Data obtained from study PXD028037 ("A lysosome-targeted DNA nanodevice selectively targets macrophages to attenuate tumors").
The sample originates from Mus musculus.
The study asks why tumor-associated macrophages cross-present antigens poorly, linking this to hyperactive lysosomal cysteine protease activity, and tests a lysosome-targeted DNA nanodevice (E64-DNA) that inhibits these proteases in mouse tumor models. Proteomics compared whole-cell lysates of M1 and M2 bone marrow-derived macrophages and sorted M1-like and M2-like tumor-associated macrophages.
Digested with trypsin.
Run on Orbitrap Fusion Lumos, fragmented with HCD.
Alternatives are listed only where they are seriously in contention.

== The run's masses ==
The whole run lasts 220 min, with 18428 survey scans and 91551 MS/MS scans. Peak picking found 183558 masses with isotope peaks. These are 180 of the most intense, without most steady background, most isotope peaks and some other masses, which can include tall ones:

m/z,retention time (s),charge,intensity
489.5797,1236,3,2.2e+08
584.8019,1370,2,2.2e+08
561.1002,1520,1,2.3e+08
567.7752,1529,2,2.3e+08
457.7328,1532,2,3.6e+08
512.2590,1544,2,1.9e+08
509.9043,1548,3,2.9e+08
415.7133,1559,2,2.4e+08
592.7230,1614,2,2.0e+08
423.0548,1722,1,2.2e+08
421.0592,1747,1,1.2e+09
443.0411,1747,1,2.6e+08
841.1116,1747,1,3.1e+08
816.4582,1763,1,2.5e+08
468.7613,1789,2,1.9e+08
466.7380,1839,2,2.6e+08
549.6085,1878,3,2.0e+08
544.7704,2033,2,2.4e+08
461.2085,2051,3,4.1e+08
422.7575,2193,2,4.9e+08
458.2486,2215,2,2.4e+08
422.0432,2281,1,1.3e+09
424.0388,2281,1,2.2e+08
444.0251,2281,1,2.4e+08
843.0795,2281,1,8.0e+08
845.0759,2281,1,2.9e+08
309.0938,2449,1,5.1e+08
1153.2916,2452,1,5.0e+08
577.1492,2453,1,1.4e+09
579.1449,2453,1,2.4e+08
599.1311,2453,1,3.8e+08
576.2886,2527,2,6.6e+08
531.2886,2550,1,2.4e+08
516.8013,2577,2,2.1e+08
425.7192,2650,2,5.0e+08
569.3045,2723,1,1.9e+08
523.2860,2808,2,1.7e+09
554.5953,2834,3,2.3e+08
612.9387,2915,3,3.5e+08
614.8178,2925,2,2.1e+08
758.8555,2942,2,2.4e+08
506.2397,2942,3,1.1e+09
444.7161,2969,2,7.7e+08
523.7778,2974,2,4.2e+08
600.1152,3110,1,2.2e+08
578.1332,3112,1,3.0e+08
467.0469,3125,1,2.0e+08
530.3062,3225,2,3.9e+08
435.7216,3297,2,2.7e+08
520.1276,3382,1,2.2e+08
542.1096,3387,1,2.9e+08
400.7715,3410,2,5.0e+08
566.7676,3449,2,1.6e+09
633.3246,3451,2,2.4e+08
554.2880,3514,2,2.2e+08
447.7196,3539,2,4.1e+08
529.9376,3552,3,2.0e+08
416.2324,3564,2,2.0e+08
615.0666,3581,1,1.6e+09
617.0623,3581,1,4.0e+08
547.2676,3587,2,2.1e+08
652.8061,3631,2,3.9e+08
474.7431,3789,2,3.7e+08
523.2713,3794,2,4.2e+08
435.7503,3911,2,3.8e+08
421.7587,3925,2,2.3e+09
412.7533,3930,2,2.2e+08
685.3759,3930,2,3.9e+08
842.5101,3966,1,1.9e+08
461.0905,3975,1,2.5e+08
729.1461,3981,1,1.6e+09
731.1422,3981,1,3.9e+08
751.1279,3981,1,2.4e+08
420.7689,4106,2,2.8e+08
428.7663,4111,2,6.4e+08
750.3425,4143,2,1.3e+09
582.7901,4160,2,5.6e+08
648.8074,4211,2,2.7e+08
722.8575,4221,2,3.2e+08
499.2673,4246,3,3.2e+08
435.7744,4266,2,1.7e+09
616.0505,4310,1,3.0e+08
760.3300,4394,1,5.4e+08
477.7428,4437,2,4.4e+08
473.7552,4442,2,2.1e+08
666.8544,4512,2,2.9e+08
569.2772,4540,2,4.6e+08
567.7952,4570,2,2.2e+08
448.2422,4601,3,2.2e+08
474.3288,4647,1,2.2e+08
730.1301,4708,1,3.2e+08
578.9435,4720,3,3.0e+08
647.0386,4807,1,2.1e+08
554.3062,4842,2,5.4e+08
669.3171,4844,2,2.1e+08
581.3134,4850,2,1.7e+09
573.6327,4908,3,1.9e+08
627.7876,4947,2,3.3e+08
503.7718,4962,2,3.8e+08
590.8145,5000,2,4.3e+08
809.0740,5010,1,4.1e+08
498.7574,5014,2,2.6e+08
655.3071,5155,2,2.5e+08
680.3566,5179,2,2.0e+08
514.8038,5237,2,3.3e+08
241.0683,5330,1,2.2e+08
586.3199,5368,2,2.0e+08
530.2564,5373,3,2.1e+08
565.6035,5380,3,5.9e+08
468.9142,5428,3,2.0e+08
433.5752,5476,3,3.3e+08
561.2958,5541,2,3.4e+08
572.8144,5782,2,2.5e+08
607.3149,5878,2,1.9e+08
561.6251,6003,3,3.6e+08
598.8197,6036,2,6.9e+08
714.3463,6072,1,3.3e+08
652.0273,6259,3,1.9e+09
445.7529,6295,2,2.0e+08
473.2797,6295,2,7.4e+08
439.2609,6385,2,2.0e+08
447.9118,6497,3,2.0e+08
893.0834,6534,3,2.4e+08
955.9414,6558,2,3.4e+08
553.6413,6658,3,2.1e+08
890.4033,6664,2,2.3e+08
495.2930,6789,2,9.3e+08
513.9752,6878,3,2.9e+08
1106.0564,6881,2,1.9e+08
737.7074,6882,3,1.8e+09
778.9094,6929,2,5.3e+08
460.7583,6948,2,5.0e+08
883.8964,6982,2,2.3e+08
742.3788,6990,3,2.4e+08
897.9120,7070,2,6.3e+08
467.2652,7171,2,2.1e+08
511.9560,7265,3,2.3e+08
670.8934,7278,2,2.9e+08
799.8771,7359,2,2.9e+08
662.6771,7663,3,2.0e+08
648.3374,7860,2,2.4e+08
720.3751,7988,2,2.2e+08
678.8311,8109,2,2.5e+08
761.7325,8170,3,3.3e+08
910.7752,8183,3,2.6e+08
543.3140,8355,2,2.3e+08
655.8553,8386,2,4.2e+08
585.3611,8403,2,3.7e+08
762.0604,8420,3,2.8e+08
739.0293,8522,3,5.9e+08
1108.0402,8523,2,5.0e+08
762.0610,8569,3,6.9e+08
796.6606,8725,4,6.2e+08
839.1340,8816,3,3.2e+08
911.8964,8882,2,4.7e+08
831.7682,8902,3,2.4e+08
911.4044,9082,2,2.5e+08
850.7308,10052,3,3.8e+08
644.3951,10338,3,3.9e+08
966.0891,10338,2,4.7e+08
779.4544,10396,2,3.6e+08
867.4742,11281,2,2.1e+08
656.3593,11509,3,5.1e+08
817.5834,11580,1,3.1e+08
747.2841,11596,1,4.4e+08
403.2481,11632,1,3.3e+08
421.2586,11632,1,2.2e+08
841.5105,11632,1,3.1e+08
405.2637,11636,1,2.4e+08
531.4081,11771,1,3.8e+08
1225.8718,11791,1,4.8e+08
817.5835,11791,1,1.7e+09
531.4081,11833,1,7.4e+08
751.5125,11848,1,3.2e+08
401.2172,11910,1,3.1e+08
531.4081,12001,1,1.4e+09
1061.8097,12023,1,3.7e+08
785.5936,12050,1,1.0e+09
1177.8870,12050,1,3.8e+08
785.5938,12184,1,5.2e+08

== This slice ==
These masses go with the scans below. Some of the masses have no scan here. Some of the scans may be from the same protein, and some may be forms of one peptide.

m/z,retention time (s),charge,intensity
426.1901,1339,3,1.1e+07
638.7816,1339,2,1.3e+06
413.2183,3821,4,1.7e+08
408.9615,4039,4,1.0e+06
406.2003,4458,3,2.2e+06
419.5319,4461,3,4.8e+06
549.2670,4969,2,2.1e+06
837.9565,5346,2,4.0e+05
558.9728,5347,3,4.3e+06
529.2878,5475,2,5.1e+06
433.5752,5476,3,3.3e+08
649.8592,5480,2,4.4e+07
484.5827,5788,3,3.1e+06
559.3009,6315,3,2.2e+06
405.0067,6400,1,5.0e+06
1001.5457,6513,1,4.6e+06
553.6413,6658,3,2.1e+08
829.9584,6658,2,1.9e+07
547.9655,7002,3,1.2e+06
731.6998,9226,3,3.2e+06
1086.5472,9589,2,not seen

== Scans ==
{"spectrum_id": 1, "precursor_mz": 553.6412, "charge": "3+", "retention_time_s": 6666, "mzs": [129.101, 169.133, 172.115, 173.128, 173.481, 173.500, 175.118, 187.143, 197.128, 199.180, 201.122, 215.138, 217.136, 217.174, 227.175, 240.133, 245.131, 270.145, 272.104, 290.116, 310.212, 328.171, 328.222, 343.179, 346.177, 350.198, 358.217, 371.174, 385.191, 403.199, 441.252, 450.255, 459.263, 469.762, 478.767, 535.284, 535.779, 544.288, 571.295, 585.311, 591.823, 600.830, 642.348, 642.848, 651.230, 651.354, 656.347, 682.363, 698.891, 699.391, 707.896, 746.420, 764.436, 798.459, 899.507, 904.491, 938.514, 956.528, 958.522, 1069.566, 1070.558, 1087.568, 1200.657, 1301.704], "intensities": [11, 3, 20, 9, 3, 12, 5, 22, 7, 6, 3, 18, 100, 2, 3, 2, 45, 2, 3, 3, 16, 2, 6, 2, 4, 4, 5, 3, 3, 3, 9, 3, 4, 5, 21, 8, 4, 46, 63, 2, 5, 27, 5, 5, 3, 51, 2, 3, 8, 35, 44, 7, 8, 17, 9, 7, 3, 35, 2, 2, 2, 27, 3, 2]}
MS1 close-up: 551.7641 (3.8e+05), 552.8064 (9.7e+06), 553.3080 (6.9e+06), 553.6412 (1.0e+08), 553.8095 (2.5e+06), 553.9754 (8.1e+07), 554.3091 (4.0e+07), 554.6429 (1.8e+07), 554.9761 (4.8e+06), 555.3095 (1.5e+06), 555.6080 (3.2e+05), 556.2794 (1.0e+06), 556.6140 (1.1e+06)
Fragment annotation:
| m/z | ion |
|---|---|
| 217.136 | a_2 |
| 571.295 | y_5 |
| 651.354 | y_12++ |
| 544.288 | y_10++ |
| 245.131 | b_2 |
| 707.896 | y_13++ |
| 956.528 | y_9 |
| 699.391 | y_6 |
| 1087.568 | y_10 |
| 600.830 | y_11++ |
| 187.143 | internal-IT-CO |
| 478.767 | y_9++ |
| 215.138 | internal-IT |
| 798.459 | y_7 |
| 310.212 | internal-LIT-H2O |
| 899.507 | y_8 |
| 173.128 | internal-TV-CO |
| 441.252 | b_4-H2O |
| 764.436 | y_14++ |
| 535.284 | y_10-H2O++ |
| 698.891 | y_13-H2O++ |
| 197.128 | internal-IT-H2O |
| 199.180 | internal-LI-CO |
| 328.222 | internal-LIT |
| 642.848 | y_12-H2O++ M+1 |
| 642.348 | y_12-H2O++ |
| 358.217 | b_3 |
| 175.118 | y_1 |
| 469.762 | y_9-H2O++ |
| 591.823 | y_11-H2O++ |
| 350.198 | y_6++ |
| 346.177 | internal-TIM |
| 535.779 | y_10-NH3++ |
| 459.263 | b_4 |
| 450.255 | y_8++ |
| 272.104 | internal-MGT-H2O |
| 201.122 | internal-TV |
| 290.116 | internal-MGT |
| 938.514 | y_9-H2O |
| 227.175 | internal-LI |
| 1200.657 | y_11 |
| 403.199 | internal-TIMG |
| 682.363 | y_6-NH3 |
| 1301.704 | y_12 |
| 328.171 | internal-TIM-H2O |
| 1069.566 | y_10-H2O |
Putative peptide: MLITIMGTVKPNANR (0.99)
Protein: Galectin-3 (Lgals3, P16110)

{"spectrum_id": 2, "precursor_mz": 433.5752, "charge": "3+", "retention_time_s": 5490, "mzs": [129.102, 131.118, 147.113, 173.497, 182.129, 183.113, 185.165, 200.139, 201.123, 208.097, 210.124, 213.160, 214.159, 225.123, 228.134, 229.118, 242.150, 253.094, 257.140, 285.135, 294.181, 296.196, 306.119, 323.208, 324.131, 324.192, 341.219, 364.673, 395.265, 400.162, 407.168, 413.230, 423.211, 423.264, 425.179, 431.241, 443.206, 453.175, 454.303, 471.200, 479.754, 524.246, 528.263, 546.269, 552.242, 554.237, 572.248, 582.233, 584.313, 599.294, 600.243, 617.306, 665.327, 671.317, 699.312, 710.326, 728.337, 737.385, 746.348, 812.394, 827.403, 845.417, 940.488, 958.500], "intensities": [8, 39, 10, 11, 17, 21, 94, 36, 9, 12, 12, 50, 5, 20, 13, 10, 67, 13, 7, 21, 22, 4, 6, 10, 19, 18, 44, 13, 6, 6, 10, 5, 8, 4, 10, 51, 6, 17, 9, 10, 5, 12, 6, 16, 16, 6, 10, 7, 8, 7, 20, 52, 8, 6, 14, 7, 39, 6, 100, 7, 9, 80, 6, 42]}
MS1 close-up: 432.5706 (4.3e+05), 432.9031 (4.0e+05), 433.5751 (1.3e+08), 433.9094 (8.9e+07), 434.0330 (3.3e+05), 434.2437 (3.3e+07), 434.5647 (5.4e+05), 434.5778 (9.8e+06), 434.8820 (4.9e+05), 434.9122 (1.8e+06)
Fragment annotation:
| m/z | ion |
|---|---|
| 746.348 | y_6 |
| 185.165 | internal-VL-CO |
| 845.417 | y_7 |
| 242.150 | b_2 |
| 617.306 | y_5 |
| 431.241 | y_3 |
| 213.160 | internal-VL |
| 341.219 | b_3 |
| 958.500 | y_8 |
| 728.337 | y_6-H2O |
| 200.139 | internal-QV-CO |
| 294.181 | y_2 |
| 285.135 | internal-HF |
| 225.123 | b_2-NH3 |
| 324.131 | internal-ADH |
| 324.192 | b_3-NH3 |
| 453.175 | internal-EADH |
| 546.269 | y_4 |
| 228.134 | internal-QV |
| 364.673 | y_6-H2O++ |
| 253.094 | internal-DH |
| 323.208 | b_3-H2O |
| 229.118 | internal-VE |
| 147.113 | y_1 |
| 471.200 | internal-ADHF |
| 827.403 | y_7-H2O |
| 201.123 | internal-VE-CO |
| 454.303 | b_4 |
| 584.313 | y_10-H2O++ |
| 423.211 | y_7++ |
| 129.102 | y_1-H2O |
| 257.140 | internal-HF-CO |
| 599.294 | y_5-H2O |
| 940.488 | y_8-H2O |
| 400.162 | internal-DHF |
| 528.263 | y_4-H2O |
| 413.230 | y_3-H2O |
| 479.754 | y_8++ |
Putative peptide: IQVLVEADHFK (0.99)
Protein: Galectin-3 (Lgals3, P16110)

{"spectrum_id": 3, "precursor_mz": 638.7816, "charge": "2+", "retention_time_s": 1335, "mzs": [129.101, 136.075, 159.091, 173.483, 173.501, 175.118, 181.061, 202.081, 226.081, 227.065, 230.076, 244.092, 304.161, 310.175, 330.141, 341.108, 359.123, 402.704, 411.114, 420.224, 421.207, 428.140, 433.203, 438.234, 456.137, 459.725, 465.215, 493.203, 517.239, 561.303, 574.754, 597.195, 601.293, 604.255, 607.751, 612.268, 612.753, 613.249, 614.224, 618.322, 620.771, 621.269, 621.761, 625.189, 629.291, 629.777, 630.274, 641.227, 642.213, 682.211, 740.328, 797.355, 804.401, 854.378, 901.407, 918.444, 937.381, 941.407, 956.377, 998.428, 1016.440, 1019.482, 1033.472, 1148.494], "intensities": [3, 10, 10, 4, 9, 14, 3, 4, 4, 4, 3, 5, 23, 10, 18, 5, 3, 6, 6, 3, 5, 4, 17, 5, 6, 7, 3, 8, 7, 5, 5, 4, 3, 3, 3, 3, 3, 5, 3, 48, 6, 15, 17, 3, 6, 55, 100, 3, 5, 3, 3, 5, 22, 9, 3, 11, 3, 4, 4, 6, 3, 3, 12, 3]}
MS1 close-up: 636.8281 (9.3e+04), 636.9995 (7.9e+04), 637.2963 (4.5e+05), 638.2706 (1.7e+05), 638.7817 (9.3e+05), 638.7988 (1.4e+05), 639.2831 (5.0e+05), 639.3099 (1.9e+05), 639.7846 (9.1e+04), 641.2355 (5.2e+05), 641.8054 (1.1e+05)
Fragment annotation:
| m/z | ion |
|---|---|
| 630.274 | precursor-NH3++ |
| 629.777 | precursor-H2O++ |
| 618.322 | y_5 |
| 304.161 | y_2 |
| 804.401 | y_6 |
| 433.203 | y_3 |
| 175.118 | y_1 |
| 1033.472 | y_8 |
| 918.444 | y_7 |
| 159.091 | immonium W |
| 459.725 | y_7++ |
| 517.239 | y_8++ |
| 402.704 | y_6++ |
| 456.137 | b_4-NH3 |
| 642.213 | b_5-NH3 |
| 561.303 | y_4 |
| 244.092 | b_2 |
| 574.754 | y_9++ |
| 341.108 | b_3-H2O |
| 226.081 | b_2-H2O |
| 227.065 | b_2-NH3 |
| 956.377 | b_8-NH3 |
| 202.081 | internal-N[Deamidated]N-CO |
| 359.123 | b_3 |
| 901.407 | y_7-NH3 |
| 601.293 | y_5-NH3 |
| 641.227 | b_5-H2O |
| 1016.440 | y_8-NH3 |
| 1148.494 | y_9 |
| 230.076 | internal-N[Deamidated]N |
Putative peptide: QDN[Deamidated]NWGKEER (0.99)
Protein: Galectin-3 (Lgals3, P16110)

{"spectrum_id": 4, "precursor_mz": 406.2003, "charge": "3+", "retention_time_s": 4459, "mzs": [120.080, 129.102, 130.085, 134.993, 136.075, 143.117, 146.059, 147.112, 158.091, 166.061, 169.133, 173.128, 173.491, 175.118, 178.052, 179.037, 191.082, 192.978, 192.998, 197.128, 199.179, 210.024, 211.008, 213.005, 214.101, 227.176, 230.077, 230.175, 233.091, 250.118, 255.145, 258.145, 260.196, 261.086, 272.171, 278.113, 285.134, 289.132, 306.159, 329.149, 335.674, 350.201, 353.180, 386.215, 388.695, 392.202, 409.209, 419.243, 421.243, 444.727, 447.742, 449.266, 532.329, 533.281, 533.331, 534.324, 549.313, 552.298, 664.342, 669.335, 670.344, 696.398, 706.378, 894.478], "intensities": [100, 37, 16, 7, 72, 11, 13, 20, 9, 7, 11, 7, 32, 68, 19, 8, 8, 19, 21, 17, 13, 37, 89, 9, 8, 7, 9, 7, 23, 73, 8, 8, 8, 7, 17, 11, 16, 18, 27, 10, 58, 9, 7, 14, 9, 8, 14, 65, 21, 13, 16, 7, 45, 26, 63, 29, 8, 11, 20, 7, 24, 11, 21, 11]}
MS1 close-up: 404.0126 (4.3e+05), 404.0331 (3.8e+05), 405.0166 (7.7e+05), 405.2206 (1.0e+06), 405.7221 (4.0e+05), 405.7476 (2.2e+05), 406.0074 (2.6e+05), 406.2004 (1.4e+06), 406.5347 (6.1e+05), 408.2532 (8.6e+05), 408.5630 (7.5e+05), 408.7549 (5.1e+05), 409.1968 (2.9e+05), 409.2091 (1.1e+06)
Fragment annotation:
| m/z | ion |
|---|---|
| 120.080 | immonium F |
| 175.118 | y_1 |
| 335.674 | y_5++ |
| 533.281 | y_4 |
| 670.344 | y_5 |
| 272.171 | y_2 |
| 386.215 | y_3 |
| 409.209 | y_6++ |
| 444.727 | y_7++ |
| 329.149 | b_3 |
| 230.077 | b_2 |
| 158.091 | y_1-NH3 |
| 255.145 | y_2-NH3 |
Putative peptide: NDVAFHFNPR (0.99)
Protein: Galectin-3 (Lgals3, P16110)

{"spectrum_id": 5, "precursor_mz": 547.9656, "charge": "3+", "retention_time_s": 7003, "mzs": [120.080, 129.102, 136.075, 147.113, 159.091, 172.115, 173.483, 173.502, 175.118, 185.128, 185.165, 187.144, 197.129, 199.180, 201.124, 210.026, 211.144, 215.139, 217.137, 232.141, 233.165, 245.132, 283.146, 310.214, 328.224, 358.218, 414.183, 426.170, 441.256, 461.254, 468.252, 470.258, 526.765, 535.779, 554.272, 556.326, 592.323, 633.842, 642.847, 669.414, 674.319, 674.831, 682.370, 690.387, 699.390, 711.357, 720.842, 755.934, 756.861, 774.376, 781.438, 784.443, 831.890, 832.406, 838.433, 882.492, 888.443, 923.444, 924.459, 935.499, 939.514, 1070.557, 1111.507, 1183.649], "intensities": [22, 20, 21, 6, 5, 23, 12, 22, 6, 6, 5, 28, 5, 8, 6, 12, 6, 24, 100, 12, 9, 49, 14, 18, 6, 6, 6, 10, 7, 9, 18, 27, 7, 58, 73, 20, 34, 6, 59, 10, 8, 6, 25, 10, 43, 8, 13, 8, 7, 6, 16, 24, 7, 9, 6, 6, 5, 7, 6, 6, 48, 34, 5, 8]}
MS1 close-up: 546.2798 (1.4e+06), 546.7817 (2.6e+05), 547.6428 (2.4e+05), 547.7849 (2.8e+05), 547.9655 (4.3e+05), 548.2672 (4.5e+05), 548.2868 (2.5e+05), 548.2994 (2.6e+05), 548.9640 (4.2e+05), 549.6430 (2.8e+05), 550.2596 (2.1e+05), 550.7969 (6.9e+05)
Fragment annotation:
| m/z | ion |
|---|---|
| 217.137 | a_2 |
| 554.272 | y_5 |
| 642.847 | y_12++ |
| 535.779 | y_10++ |
| 245.132 | b_2 |
| 939.514 | y_9 |
| 699.390 | y_13++ |
| 592.323 | y_11++ |
| 1070.557 | y_10 |
| 470.258 | y_9++ |
| 682.370 | y_6 |
| 215.139 | internal-IT |
| 310.214 | internal-LIT-H2O |
| 781.438 | y_7 |
| 690.387 | y_13-H2O++ |
| 461.254 | y_9-H2O++ |
| 1183.649 | y_11 |
| 755.934 | y_14++ |
| 526.765 | y_10-H2O++ |
| 441.256 | b_4-H2O |
| 175.118 | y_1 |
| 201.124 | internal-TV |
| 328.224 | internal-LIT |
| 633.842 | y_12-H2O++ |
| 358.218 | b_3 |
| 882.492 | y_8 |
| 197.129 | internal-IT-H2O |
Putative peptide: MLITIMGTVKPN[Ammonia-loss]ANR (0.35) / MLITIMGTVKPNAN[Ammonia-loss]R (0.35) / other (0.30)
The site of the modification is ambiguous.
Protein: Galectin-3 (Lgals3, P16110), if the peptide is right

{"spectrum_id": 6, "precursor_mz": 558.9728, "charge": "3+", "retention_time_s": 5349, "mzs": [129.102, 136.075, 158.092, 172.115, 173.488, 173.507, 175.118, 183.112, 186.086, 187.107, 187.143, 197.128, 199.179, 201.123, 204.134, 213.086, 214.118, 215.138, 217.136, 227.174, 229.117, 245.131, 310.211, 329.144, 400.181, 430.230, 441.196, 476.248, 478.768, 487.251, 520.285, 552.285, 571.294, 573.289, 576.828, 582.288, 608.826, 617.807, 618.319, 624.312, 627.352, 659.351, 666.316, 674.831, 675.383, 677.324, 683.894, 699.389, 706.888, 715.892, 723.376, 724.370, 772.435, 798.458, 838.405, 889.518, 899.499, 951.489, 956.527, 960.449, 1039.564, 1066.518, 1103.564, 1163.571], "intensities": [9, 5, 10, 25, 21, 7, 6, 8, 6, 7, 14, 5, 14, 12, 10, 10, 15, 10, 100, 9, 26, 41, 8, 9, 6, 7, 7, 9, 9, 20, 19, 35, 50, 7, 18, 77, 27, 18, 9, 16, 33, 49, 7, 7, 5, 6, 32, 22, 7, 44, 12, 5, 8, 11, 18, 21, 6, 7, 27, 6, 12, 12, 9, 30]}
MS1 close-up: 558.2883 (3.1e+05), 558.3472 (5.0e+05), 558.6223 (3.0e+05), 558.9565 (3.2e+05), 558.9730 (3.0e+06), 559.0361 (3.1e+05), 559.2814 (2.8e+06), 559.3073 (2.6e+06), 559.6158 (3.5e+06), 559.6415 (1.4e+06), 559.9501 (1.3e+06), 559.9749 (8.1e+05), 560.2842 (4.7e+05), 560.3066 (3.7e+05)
Compared with scan 1, this peptide measures about 15.99 Da heavier. Recurring here: that scan's b_2, y_1, y_5, y_6, y_7, y_8, y_9 and y_9++. Moved by the same mass, divided by the ion's charge: that scan's y_10 to 1103.564, y_10++ to 552.285, y_11++ to 608.826, y_12++ to 659.351, y_13++ to 715.892.
Fragment annotation:
| m/z | ion |
|---|---|
| 217.136 | a_2 |
| 571.294 | y_5 |
| 659.351 | y_12++ |
| 715.892 | y_13++ |
| 245.131 | b_2 |
| 552.285 | y_10++ |
| 627.352 | y_12-CH4SO++ |
| 683.894 | y_13-CH4SO++ |
| 956.527 | y_9 |
| 608.826 | y_11++ |
| 699.389 | y_6 |
| 520.285 | y_10-CH4SO++ |
| 576.828 | y_11-CH4SO++ |
| 187.143 | internal-IT-CO |
| 199.179 | internal-LI-CO |
| 1039.564 | y_10-CH4SO |
| 201.123 | internal-TV |
| 798.458 | y_7 |
| 215.138 | internal-IT |
| 158.092 | y_1-NH3 |
| 1103.564 | y_10 |
| 478.768 | y_9++ |
| 227.174 | internal-LI |
| 183.112 | internal-TV-H2O |
| 772.435 | y_14++ |
| 706.888 | y_13-H2O++ |
| 899.499 | y_8 |
| 186.086 | internal-NA |
| 175.118 | y_1 |
| 197.128 | internal-IT-H2O |
Putative peptide: MLITIM[Oxidation]GTVKPNANR (0.99)
Protein: Galectin-3 (Lgals3, P16110)
Looks chimeric with: LDVNAPDIDVHGPEGK (3+, m/z 559.28): y_2 204.134, b_2 229.117, y_4 430.230, y_5 487.251, y_6 624.312, y_7 723.376, y_8 838.405, y_9 951.489, y_10 1066.518, y_11 1163.571

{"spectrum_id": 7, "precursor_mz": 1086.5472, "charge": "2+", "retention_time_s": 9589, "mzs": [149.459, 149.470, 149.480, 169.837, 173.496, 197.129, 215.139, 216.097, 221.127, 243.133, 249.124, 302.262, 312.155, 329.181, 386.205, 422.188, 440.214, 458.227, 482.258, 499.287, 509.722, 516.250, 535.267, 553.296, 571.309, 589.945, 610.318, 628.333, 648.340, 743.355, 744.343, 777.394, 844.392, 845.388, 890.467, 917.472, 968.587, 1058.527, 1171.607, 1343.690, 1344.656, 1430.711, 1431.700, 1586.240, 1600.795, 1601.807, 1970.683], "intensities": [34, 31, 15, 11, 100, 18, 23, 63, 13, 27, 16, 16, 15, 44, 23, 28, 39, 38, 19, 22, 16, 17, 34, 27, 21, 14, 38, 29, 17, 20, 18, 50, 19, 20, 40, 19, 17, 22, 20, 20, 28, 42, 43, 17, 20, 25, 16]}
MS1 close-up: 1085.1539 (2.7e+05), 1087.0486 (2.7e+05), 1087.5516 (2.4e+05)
Fragment annotation: nothing assigned
Putative peptide: unidentified

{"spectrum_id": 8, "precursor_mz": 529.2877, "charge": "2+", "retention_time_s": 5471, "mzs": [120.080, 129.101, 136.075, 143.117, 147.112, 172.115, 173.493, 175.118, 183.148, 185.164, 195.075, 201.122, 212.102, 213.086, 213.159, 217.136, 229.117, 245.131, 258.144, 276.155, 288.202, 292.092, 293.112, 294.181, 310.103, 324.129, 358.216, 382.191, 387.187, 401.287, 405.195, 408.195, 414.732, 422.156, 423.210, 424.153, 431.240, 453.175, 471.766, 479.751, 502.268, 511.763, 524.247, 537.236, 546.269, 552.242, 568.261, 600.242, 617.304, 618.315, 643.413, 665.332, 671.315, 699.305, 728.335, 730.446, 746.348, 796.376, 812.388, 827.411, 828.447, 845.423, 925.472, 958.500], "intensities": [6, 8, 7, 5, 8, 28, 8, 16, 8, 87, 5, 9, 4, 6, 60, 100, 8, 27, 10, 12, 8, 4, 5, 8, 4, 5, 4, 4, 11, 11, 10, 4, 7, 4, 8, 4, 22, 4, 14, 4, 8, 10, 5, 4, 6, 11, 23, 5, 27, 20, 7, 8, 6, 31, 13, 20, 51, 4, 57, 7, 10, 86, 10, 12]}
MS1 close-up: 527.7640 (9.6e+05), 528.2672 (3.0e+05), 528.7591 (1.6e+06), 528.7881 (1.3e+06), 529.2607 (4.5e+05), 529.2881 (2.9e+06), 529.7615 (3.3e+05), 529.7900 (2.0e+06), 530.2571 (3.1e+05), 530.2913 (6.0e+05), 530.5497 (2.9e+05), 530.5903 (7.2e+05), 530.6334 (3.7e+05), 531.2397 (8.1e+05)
Against scan 2, this peptide measures about 241.14 Da lighter. The two peak together, so the shorter may have broken off the longer in the ion source. The peaks in common include that scan's y_3, y_4, y_5, y_6, y_7, y_7++, y_8 and y_8++. Shifted by that mass: that scan's b_4 to 213.159 (b_2 here).
Fragment annotation:
| m/z | ion |
|---|---|
| 185.164 | a_2 |
| 845.423 | y_7 |
| 213.159 | b_2 |
| 746.348 | y_6 |
| 617.304 | y_5 |
| 431.240 | y_3 |
| 728.335 | y_6-H2O |
| 958.500 | y_8 |
| 201.122 | internal-VE-CO |
| 294.181 | y_2 |
| 423.210 | y_7++ |
| 147.112 | y_1 |
| 229.117 | internal-VE |
| 129.101 | y_1-H2O |
| 827.411 | y_7-H2O |
| 546.269 | y_4 |
| 120.080 | immonium F |
| 324.129 | internal-ADH |
| 453.175 | internal-EADH |
| 479.751 | y_8++ |
Putative peptide: VLVEADHFK (0.99)
Protein: Galectin-3 (Lgals3, P16110)

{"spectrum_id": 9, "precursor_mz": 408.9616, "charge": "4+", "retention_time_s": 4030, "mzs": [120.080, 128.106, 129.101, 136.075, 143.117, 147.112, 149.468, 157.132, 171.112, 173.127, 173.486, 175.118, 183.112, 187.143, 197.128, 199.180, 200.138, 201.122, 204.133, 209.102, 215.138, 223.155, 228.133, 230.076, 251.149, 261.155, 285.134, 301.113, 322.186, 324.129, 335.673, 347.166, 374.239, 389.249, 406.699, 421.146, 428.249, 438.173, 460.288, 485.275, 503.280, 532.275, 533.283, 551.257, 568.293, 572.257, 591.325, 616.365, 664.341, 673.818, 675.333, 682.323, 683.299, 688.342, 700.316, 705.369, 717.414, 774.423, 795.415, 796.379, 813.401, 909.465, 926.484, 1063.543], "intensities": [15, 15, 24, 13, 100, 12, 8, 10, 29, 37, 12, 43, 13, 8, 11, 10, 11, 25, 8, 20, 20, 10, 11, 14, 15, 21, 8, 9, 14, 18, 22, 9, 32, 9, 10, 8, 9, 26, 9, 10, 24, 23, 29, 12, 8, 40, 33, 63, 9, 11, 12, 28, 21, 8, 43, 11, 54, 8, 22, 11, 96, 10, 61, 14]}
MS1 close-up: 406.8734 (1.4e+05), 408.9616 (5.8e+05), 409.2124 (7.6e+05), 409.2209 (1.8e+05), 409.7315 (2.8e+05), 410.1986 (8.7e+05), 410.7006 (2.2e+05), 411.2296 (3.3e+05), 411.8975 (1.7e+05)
Fragment annotation:
| m/z | ion |
|---|---|
| 143.117 | a_2 |
| 813.401 | y_6 |
| 926.484 | y_7 |
| 175.118 | y_1 |
| 700.316 | y_5 |
| 572.257 | y_4 |
| 171.112 | b_2 |
| 682.323 | y_11++ |
| 438.173 | internal-NDAH |
| 532.275 | y_8++ |
| 209.102 | internal-AH |
| 324.129 | internal-DAH |
| 251.149 | internal-HL |
| 322.186 | internal-AHL |
| 1063.543 | y_8 |
| 230.076 | internal-ND |
| 136.075 | immonium Y |
| 796.379 | y_6-NH3 |
| 673.818 | y_11-NH3++ |
| 909.465 | y_7-NH3 |
| 223.155 | internal-HL-CO |
| 301.113 | internal-NDA |
Putative peptide: VAVNDAHLLQYN[Ammonia-loss]HR (0.70) / other (0.30)
Protein: Galectin-3 (Lgals3, P16110), if the peptide is right

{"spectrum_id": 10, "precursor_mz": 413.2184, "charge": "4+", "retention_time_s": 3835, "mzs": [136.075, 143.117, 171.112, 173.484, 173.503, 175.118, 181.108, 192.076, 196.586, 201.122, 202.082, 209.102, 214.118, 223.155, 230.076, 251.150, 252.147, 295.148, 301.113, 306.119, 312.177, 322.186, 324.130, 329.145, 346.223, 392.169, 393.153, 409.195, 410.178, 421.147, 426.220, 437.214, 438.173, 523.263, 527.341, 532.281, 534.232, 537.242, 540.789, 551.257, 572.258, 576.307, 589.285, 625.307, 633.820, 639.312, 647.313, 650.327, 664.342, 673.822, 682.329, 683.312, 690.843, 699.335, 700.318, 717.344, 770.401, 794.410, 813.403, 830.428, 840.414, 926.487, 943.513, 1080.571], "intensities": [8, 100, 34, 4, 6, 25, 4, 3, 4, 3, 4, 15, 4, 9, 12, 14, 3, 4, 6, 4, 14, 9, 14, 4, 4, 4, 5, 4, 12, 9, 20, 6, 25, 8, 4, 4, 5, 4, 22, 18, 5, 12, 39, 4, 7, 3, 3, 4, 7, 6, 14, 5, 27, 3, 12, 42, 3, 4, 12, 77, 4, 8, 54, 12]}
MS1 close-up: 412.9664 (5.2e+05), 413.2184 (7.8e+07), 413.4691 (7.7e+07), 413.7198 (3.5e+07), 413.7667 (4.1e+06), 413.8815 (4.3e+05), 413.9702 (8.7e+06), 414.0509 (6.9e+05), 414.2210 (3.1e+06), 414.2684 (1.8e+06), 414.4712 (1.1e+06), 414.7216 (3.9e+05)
Fragment annotation:
| m/z | ion |
|---|---|
| 143.117 | a_2 |
| 830.428 | y_6 |
| 943.513 | y_7 |
| 717.344 | y_5 |
| 589.285 | y_4 |
| 171.112 | b_2 |
| 690.843 | y_11++ |
| 438.173 | internal-NDAH |
| 175.118 | y_1 |
| 540.789 | y_8++ |
| 426.220 | y_3 |
| 209.102 | internal-AH |
| 312.177 | y_2 |
| 251.150 | internal-HL |
| 324.130 | internal-DAH |
| 682.329 | y_11-NH3++ |
| 813.403 | y_6-NH3 |
| 1080.571 | y_8 |
| 576.307 | y_9++ |
| 700.318 | y_5-NH3 |
| 230.076 | internal-ND |
| 322.186 | internal-AHL |
| 223.155 | internal-HL-CO |
| 136.075 | immonium Y |
| 926.487 | y_7-NH3 |
| 633.820 | y_10++ |
| 301.113 | internal-NDA |
| 437.214 | internal-DAHL |
| 572.258 | y_4-NH3 |
| 409.195 | y_3-NH3 |
| 181.108 | internal-AH-CO |
| 532.281 | y_8-NH3++ |
| 295.148 | y_4++ |
| 214.118 | internal-VN |
| 329.145 | internal-VND |
| 625.307 | y_10-NH3++ |
| 202.082 | internal-ND-CO |
Putative peptide: VAVNDAHLLQYNHR (0.99)
Protein: Galectin-3 (Lgals3, P16110)

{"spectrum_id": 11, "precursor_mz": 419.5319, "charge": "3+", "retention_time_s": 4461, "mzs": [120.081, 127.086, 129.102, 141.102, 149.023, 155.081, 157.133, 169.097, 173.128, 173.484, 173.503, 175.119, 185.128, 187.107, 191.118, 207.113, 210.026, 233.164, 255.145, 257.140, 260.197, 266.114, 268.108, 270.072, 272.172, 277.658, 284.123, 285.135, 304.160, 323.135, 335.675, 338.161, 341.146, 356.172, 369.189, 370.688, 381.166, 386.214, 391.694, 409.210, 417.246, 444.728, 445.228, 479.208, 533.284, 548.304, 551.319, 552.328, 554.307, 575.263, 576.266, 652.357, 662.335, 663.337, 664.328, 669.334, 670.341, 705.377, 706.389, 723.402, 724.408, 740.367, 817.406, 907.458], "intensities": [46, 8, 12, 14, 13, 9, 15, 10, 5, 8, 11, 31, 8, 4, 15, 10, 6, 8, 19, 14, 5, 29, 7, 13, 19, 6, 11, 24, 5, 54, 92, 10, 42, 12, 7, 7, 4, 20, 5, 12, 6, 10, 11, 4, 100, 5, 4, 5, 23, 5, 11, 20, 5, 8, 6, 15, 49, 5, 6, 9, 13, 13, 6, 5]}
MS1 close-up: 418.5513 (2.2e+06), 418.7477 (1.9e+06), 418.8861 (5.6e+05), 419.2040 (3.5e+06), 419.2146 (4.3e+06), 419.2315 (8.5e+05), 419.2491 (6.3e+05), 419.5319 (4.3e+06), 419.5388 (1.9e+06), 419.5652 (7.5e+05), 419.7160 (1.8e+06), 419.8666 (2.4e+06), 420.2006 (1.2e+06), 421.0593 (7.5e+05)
Relative to scan 4, the neutral mass is about 39.99 Da heavier. The peaks in common include scan 4's y_1, y_2, y_3, y_4, y_5, y_5++, y_6++ and y_7++. Shifted by that mass: scan 4's b_2 to 270.072 (b_3 here).
Fragment annotation:
| m/z | ion |
|---|---|
| 533.284 | y_4 |
| 335.675 | y_5++ |
| 670.341 | y_5 |
| 120.081 | immonium F |
| 175.119 | y_1 |
| 285.135 | internal-FH |
| 386.214 | y_3 |
| 272.172 | y_2 |
| 255.145 | y_2-NH3 |
| 257.140 | internal-FH-CO |
| 270.072 | b_3 |
| 409.210 | y_6++ |
| 356.172 | internal-AFH |
| 445.228 | y_7++ M+1 |
| 444.728 | y_7++ |
| 369.189 | y_3-NH3 |
| 817.406 | y_6 |
Putative peptide: GN[Ammonia-loss]DVAFHFNPR (0.70) / other (0.30)
Protein: Galectin-3 (Lgals3, P16110), if the peptide is right

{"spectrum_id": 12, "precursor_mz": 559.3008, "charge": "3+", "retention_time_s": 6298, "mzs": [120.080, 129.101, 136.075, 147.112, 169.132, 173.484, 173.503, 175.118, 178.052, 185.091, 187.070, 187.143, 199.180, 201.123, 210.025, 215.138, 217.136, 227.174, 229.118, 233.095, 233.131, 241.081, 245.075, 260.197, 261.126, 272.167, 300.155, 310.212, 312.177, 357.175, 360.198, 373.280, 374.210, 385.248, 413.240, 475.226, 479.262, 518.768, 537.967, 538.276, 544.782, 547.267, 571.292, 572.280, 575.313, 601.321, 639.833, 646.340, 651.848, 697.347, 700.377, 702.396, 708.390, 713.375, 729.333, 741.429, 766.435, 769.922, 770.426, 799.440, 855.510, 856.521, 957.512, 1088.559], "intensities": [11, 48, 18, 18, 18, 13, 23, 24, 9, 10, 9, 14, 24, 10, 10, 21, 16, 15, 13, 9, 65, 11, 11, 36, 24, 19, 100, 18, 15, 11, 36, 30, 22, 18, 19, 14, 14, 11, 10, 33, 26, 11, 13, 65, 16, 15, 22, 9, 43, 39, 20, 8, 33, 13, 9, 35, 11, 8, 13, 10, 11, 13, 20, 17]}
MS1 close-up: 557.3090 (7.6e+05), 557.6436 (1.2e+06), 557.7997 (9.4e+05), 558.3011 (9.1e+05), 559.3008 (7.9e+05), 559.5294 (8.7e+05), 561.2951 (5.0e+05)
Compared with scan 6, the neutral mass is about 0.98 Da heavier. Shared peaks include scan 6's y_1. Shifted by that mass, divided by the ion's charge: scan 6's y_5 to 572.280, y_6 to 700.377, y_7 to 799.440, y_9 to 957.512, y_9++ to 479.262.
Fragment annotation:
| m/z | ion |
|---|---|
| 233.131 | a_2 |
| 572.280 | y_5 |
| 651.848 | y_12++ |
| 360.198 | y_3 |
| 708.390 | y_13++ |
| 544.782 | y_10++ |
| 175.118 | y_1 |
| 261.126 | b_2 |
| 374.210 | b_3 |
| 957.512 | y_9 |
| 700.377 | y_6 |
| 310.212 | b_3-CH4SO |
| 1088.559 | y_10 |
| 601.321 | y_11++ |
| 479.262 | y_9++ |
| 475.226 | y_4 |
| 799.440 | y_7 |
| 537.967 | precursor-CH4SO+++ |
Putative peptide: M[Oxidation]LITIMGTVKPN[Deamidated]ANR (0.95)
Protein: Galectin-3 (Lgals3, P16110)

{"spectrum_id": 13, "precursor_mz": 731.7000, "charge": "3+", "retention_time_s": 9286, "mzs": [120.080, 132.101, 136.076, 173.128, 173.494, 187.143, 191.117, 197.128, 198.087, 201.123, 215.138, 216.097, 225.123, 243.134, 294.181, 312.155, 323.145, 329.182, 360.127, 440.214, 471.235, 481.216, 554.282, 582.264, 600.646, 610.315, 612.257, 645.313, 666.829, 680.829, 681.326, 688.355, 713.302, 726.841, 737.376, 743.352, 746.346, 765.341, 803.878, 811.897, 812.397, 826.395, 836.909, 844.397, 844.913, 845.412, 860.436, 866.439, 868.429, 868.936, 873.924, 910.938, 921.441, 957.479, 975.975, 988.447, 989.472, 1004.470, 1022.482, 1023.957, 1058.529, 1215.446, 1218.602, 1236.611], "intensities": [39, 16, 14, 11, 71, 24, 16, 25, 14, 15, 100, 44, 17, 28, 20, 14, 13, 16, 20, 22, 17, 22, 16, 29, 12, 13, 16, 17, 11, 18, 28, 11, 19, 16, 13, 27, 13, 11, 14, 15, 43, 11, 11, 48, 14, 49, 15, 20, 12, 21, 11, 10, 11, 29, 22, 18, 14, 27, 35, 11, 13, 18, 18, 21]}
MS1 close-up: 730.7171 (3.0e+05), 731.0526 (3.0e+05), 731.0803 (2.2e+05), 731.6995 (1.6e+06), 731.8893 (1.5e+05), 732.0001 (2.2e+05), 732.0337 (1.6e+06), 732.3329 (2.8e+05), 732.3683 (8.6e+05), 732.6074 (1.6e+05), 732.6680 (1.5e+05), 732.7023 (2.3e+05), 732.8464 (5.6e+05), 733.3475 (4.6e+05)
Fragment annotation:
| m/z | ion |
|---|---|
| 215.138 | a_2 |
| 844.397 | y_8 |
| 1022.482 | b_10 |
| 957.479 | y_9 |
| 243.134 | b_2 |
| 1004.470 | b_10-H2O |
| 743.352 | y_7 |
| 975.975 | y_19++ |
| 440.214 | b_4-H2O |
| 868.936 | y_17++ M+1 |
| 1236.611 | b_12 |
| 1218.602 | b_12-H2O |
| 225.123 | b_2-H2O |
| 471.235 | y_4 |
| 329.182 | internal-ISQ |
| 554.282 | b_5-NH3 |
| 132.101 | y_1 |
| 726.841 | y_14++ |
| 811.897 | y_16++ |
| 312.155 | b_3-H2O |
| 610.315 | b_6-H2O |
| 1058.529 | y_10 |
| 323.145 | internal-ANH |
| 868.429 | y_17++ |
| 826.395 | y_8-H2O |
| 921.441 | b_18-H2O++ |
Putative peptide: EISQLGISGDITLTSANHAMI + a sodium ion in place of a proton (+21.982 Da) (site open) (0.90)
Protein: Galectin-3 (Lgals3, P16110)

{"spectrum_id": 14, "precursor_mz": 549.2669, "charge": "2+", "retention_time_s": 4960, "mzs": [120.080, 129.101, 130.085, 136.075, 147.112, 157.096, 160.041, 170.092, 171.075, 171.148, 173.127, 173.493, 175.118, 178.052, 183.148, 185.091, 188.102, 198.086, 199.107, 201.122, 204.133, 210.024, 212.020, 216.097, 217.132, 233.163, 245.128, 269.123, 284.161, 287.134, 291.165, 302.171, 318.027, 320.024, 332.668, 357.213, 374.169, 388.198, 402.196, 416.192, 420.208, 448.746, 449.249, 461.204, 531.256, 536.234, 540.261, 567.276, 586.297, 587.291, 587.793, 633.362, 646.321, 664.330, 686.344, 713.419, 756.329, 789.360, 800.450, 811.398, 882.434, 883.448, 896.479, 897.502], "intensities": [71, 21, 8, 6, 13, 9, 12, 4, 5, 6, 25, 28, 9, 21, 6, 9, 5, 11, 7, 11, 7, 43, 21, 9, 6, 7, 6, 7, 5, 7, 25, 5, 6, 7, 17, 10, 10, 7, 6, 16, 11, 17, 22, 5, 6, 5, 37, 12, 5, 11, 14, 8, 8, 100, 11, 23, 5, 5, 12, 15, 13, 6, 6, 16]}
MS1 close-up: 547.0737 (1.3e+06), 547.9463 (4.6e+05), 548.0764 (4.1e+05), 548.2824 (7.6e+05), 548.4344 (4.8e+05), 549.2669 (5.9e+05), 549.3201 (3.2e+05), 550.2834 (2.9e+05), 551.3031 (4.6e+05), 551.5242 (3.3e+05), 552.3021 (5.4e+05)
Fragment annotation:
| m/z | ion |
|---|---|
| 664.330 | y_6 |
| 120.080 | immonium F |
| 540.261 | precursor-H2O++ |
| 291.165 | y_3 |
| 129.101 | y_1-H2O |
| 332.668 | y_6++ |
| 416.192 | b_4-H2O |
| 811.398 | y_7 |
| 882.434 | y_8 |
| 147.112 | y_1 |
| 567.276 | y_5 |
| 198.086 | b_2-H2O |
| 420.208 | y_4 |
| 374.169 | internal-PFE |
| 216.097 | b_2 |
| 646.321 | y_6-H2O |
| 130.085 | y_1-NH3 |
| 269.123 | b_3-H2O |
| 204.133 | y_2 |
| 287.134 | b_3 |
| 217.132 | internal-FP-CO |
| 245.128 | internal-FP |
| 402.196 | y_4-H2O |
| 531.256 | b_5 |
| 188.102 | a_2 |
| 789.360 | b_7-H2O |
| 461.204 | internal-PFES |
Putative peptide: QSAFPFESGK (0.99)
Protein: Galectin-3 (Lgals3, P16110)

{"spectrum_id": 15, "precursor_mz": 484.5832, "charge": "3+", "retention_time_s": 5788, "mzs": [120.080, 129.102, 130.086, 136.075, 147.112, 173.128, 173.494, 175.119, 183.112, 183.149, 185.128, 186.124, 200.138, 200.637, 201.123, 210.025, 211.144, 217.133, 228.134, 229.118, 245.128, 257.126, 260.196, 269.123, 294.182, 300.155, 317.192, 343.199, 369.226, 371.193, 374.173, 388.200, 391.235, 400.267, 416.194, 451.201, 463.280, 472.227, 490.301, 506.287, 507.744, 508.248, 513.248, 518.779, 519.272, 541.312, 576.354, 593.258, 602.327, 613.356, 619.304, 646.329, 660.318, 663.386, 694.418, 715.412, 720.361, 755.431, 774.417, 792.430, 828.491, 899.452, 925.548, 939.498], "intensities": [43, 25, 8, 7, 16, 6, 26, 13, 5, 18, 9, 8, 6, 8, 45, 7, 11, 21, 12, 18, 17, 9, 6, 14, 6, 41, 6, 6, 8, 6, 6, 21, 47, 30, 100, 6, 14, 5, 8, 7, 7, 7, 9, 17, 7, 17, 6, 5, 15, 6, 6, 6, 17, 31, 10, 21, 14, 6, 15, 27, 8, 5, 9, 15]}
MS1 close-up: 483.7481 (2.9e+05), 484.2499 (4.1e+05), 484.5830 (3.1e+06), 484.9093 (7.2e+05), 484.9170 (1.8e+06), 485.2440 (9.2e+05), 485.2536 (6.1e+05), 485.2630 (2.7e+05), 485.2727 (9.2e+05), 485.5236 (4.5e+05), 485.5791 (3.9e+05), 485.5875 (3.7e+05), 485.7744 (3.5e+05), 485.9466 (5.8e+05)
Fragment annotation:
| m/z | ion |
|---|---|
| 416.194 | b_4 |
| 391.235 | y_3 |
| 120.080 | immonium F |
| 663.386 | y_6 |
| 792.430 | y_7 |
| 129.102 | y_1-H2O |
| 217.133 | internal-FP-CO |
| 388.200 | y_7-NH3++ |
| 660.318 | b_6 |
| 245.128 | internal-FP |
| 518.779 | y_9++ |
| 147.112 | y_1 |
| 939.498 | y_8 |
| 774.417 | y_7-H2O |
| 269.123 | b_3 |
| 513.248 | b_5 |
| 130.086 | y_1-NH3 |
| 186.124 | internal-GK |
| 374.173 | internal-PFE |
| 294.182 | y_2 |
| 576.354 | y_5 |
Putative peptide: QS[Dehydrated]AFPFESGKPFK (0.80) / other (0.20)
Protein: Galectin-3 (Lgals3, P16110), if the peptide is right

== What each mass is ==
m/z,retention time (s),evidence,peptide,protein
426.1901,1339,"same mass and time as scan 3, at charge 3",QDN[Deamidated]NWGKEER,Lgals3
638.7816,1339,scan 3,QDN[Deamidated]NWGKEER,Lgals3
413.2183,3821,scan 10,VAVNDAHLLQYNHR,Lgals3
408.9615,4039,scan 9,VAVNDAHLLQYN[Ammonia-loss]HR (uncertain),"Lgals3, if the peptide is right"
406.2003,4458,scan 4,NDVAFHFNPR,Lgals3
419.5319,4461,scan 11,GN[Ammonia-loss]DVAFHFNPR (uncertain),"Lgals3, if the peptide is right"
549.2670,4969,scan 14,QSAFPFESGK,Lgals3
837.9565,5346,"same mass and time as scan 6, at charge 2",MLITIM[Oxidation]GTVKPNANR,Lgals3
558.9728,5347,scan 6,MLITIM[Oxidation]GTVKPNANR,Lgals3
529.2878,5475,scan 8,VLVEADHFK,Lgals3
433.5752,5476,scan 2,IQVLVEADHFK,Lgals3
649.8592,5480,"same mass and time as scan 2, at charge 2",IQVLVEADHFK,Lgals3
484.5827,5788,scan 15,QS[Dehydrated]AFPFESGKPFK (uncertain),"Lgals3, if the peptide is right"
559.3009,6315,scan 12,M[Oxidation]LITIMGTVKPN[Deamidated]ANR,Lgals3
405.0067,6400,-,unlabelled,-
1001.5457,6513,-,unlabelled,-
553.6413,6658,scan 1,MLITIMGTVKPNANR,Lgals3
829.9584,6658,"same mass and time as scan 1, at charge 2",MLITIMGTVKPNANR,Lgals3
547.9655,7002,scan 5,MLITIMGTVKPN[Ammonia-loss]ANR (only a guess),"Lgals3, if the peptide is right"
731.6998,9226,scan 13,EISQLGISGDITLTSANHAMI with a sodium ion in place of a proton (+21.982 Da); the site is not settled,Lgals3
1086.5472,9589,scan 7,unlabelled,-

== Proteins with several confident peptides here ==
- Scans 1, 2, 3, 4, 6, 8, 10, 12, 13 and 14: 8 peptides of Galectin-3 (Lgals3, P16110). These scans cover residues 144-158, 167-176, 191-210, 214-238 and 244-264 of its 264 residues. Scans 5, 9, 11 and 15 may belong here too.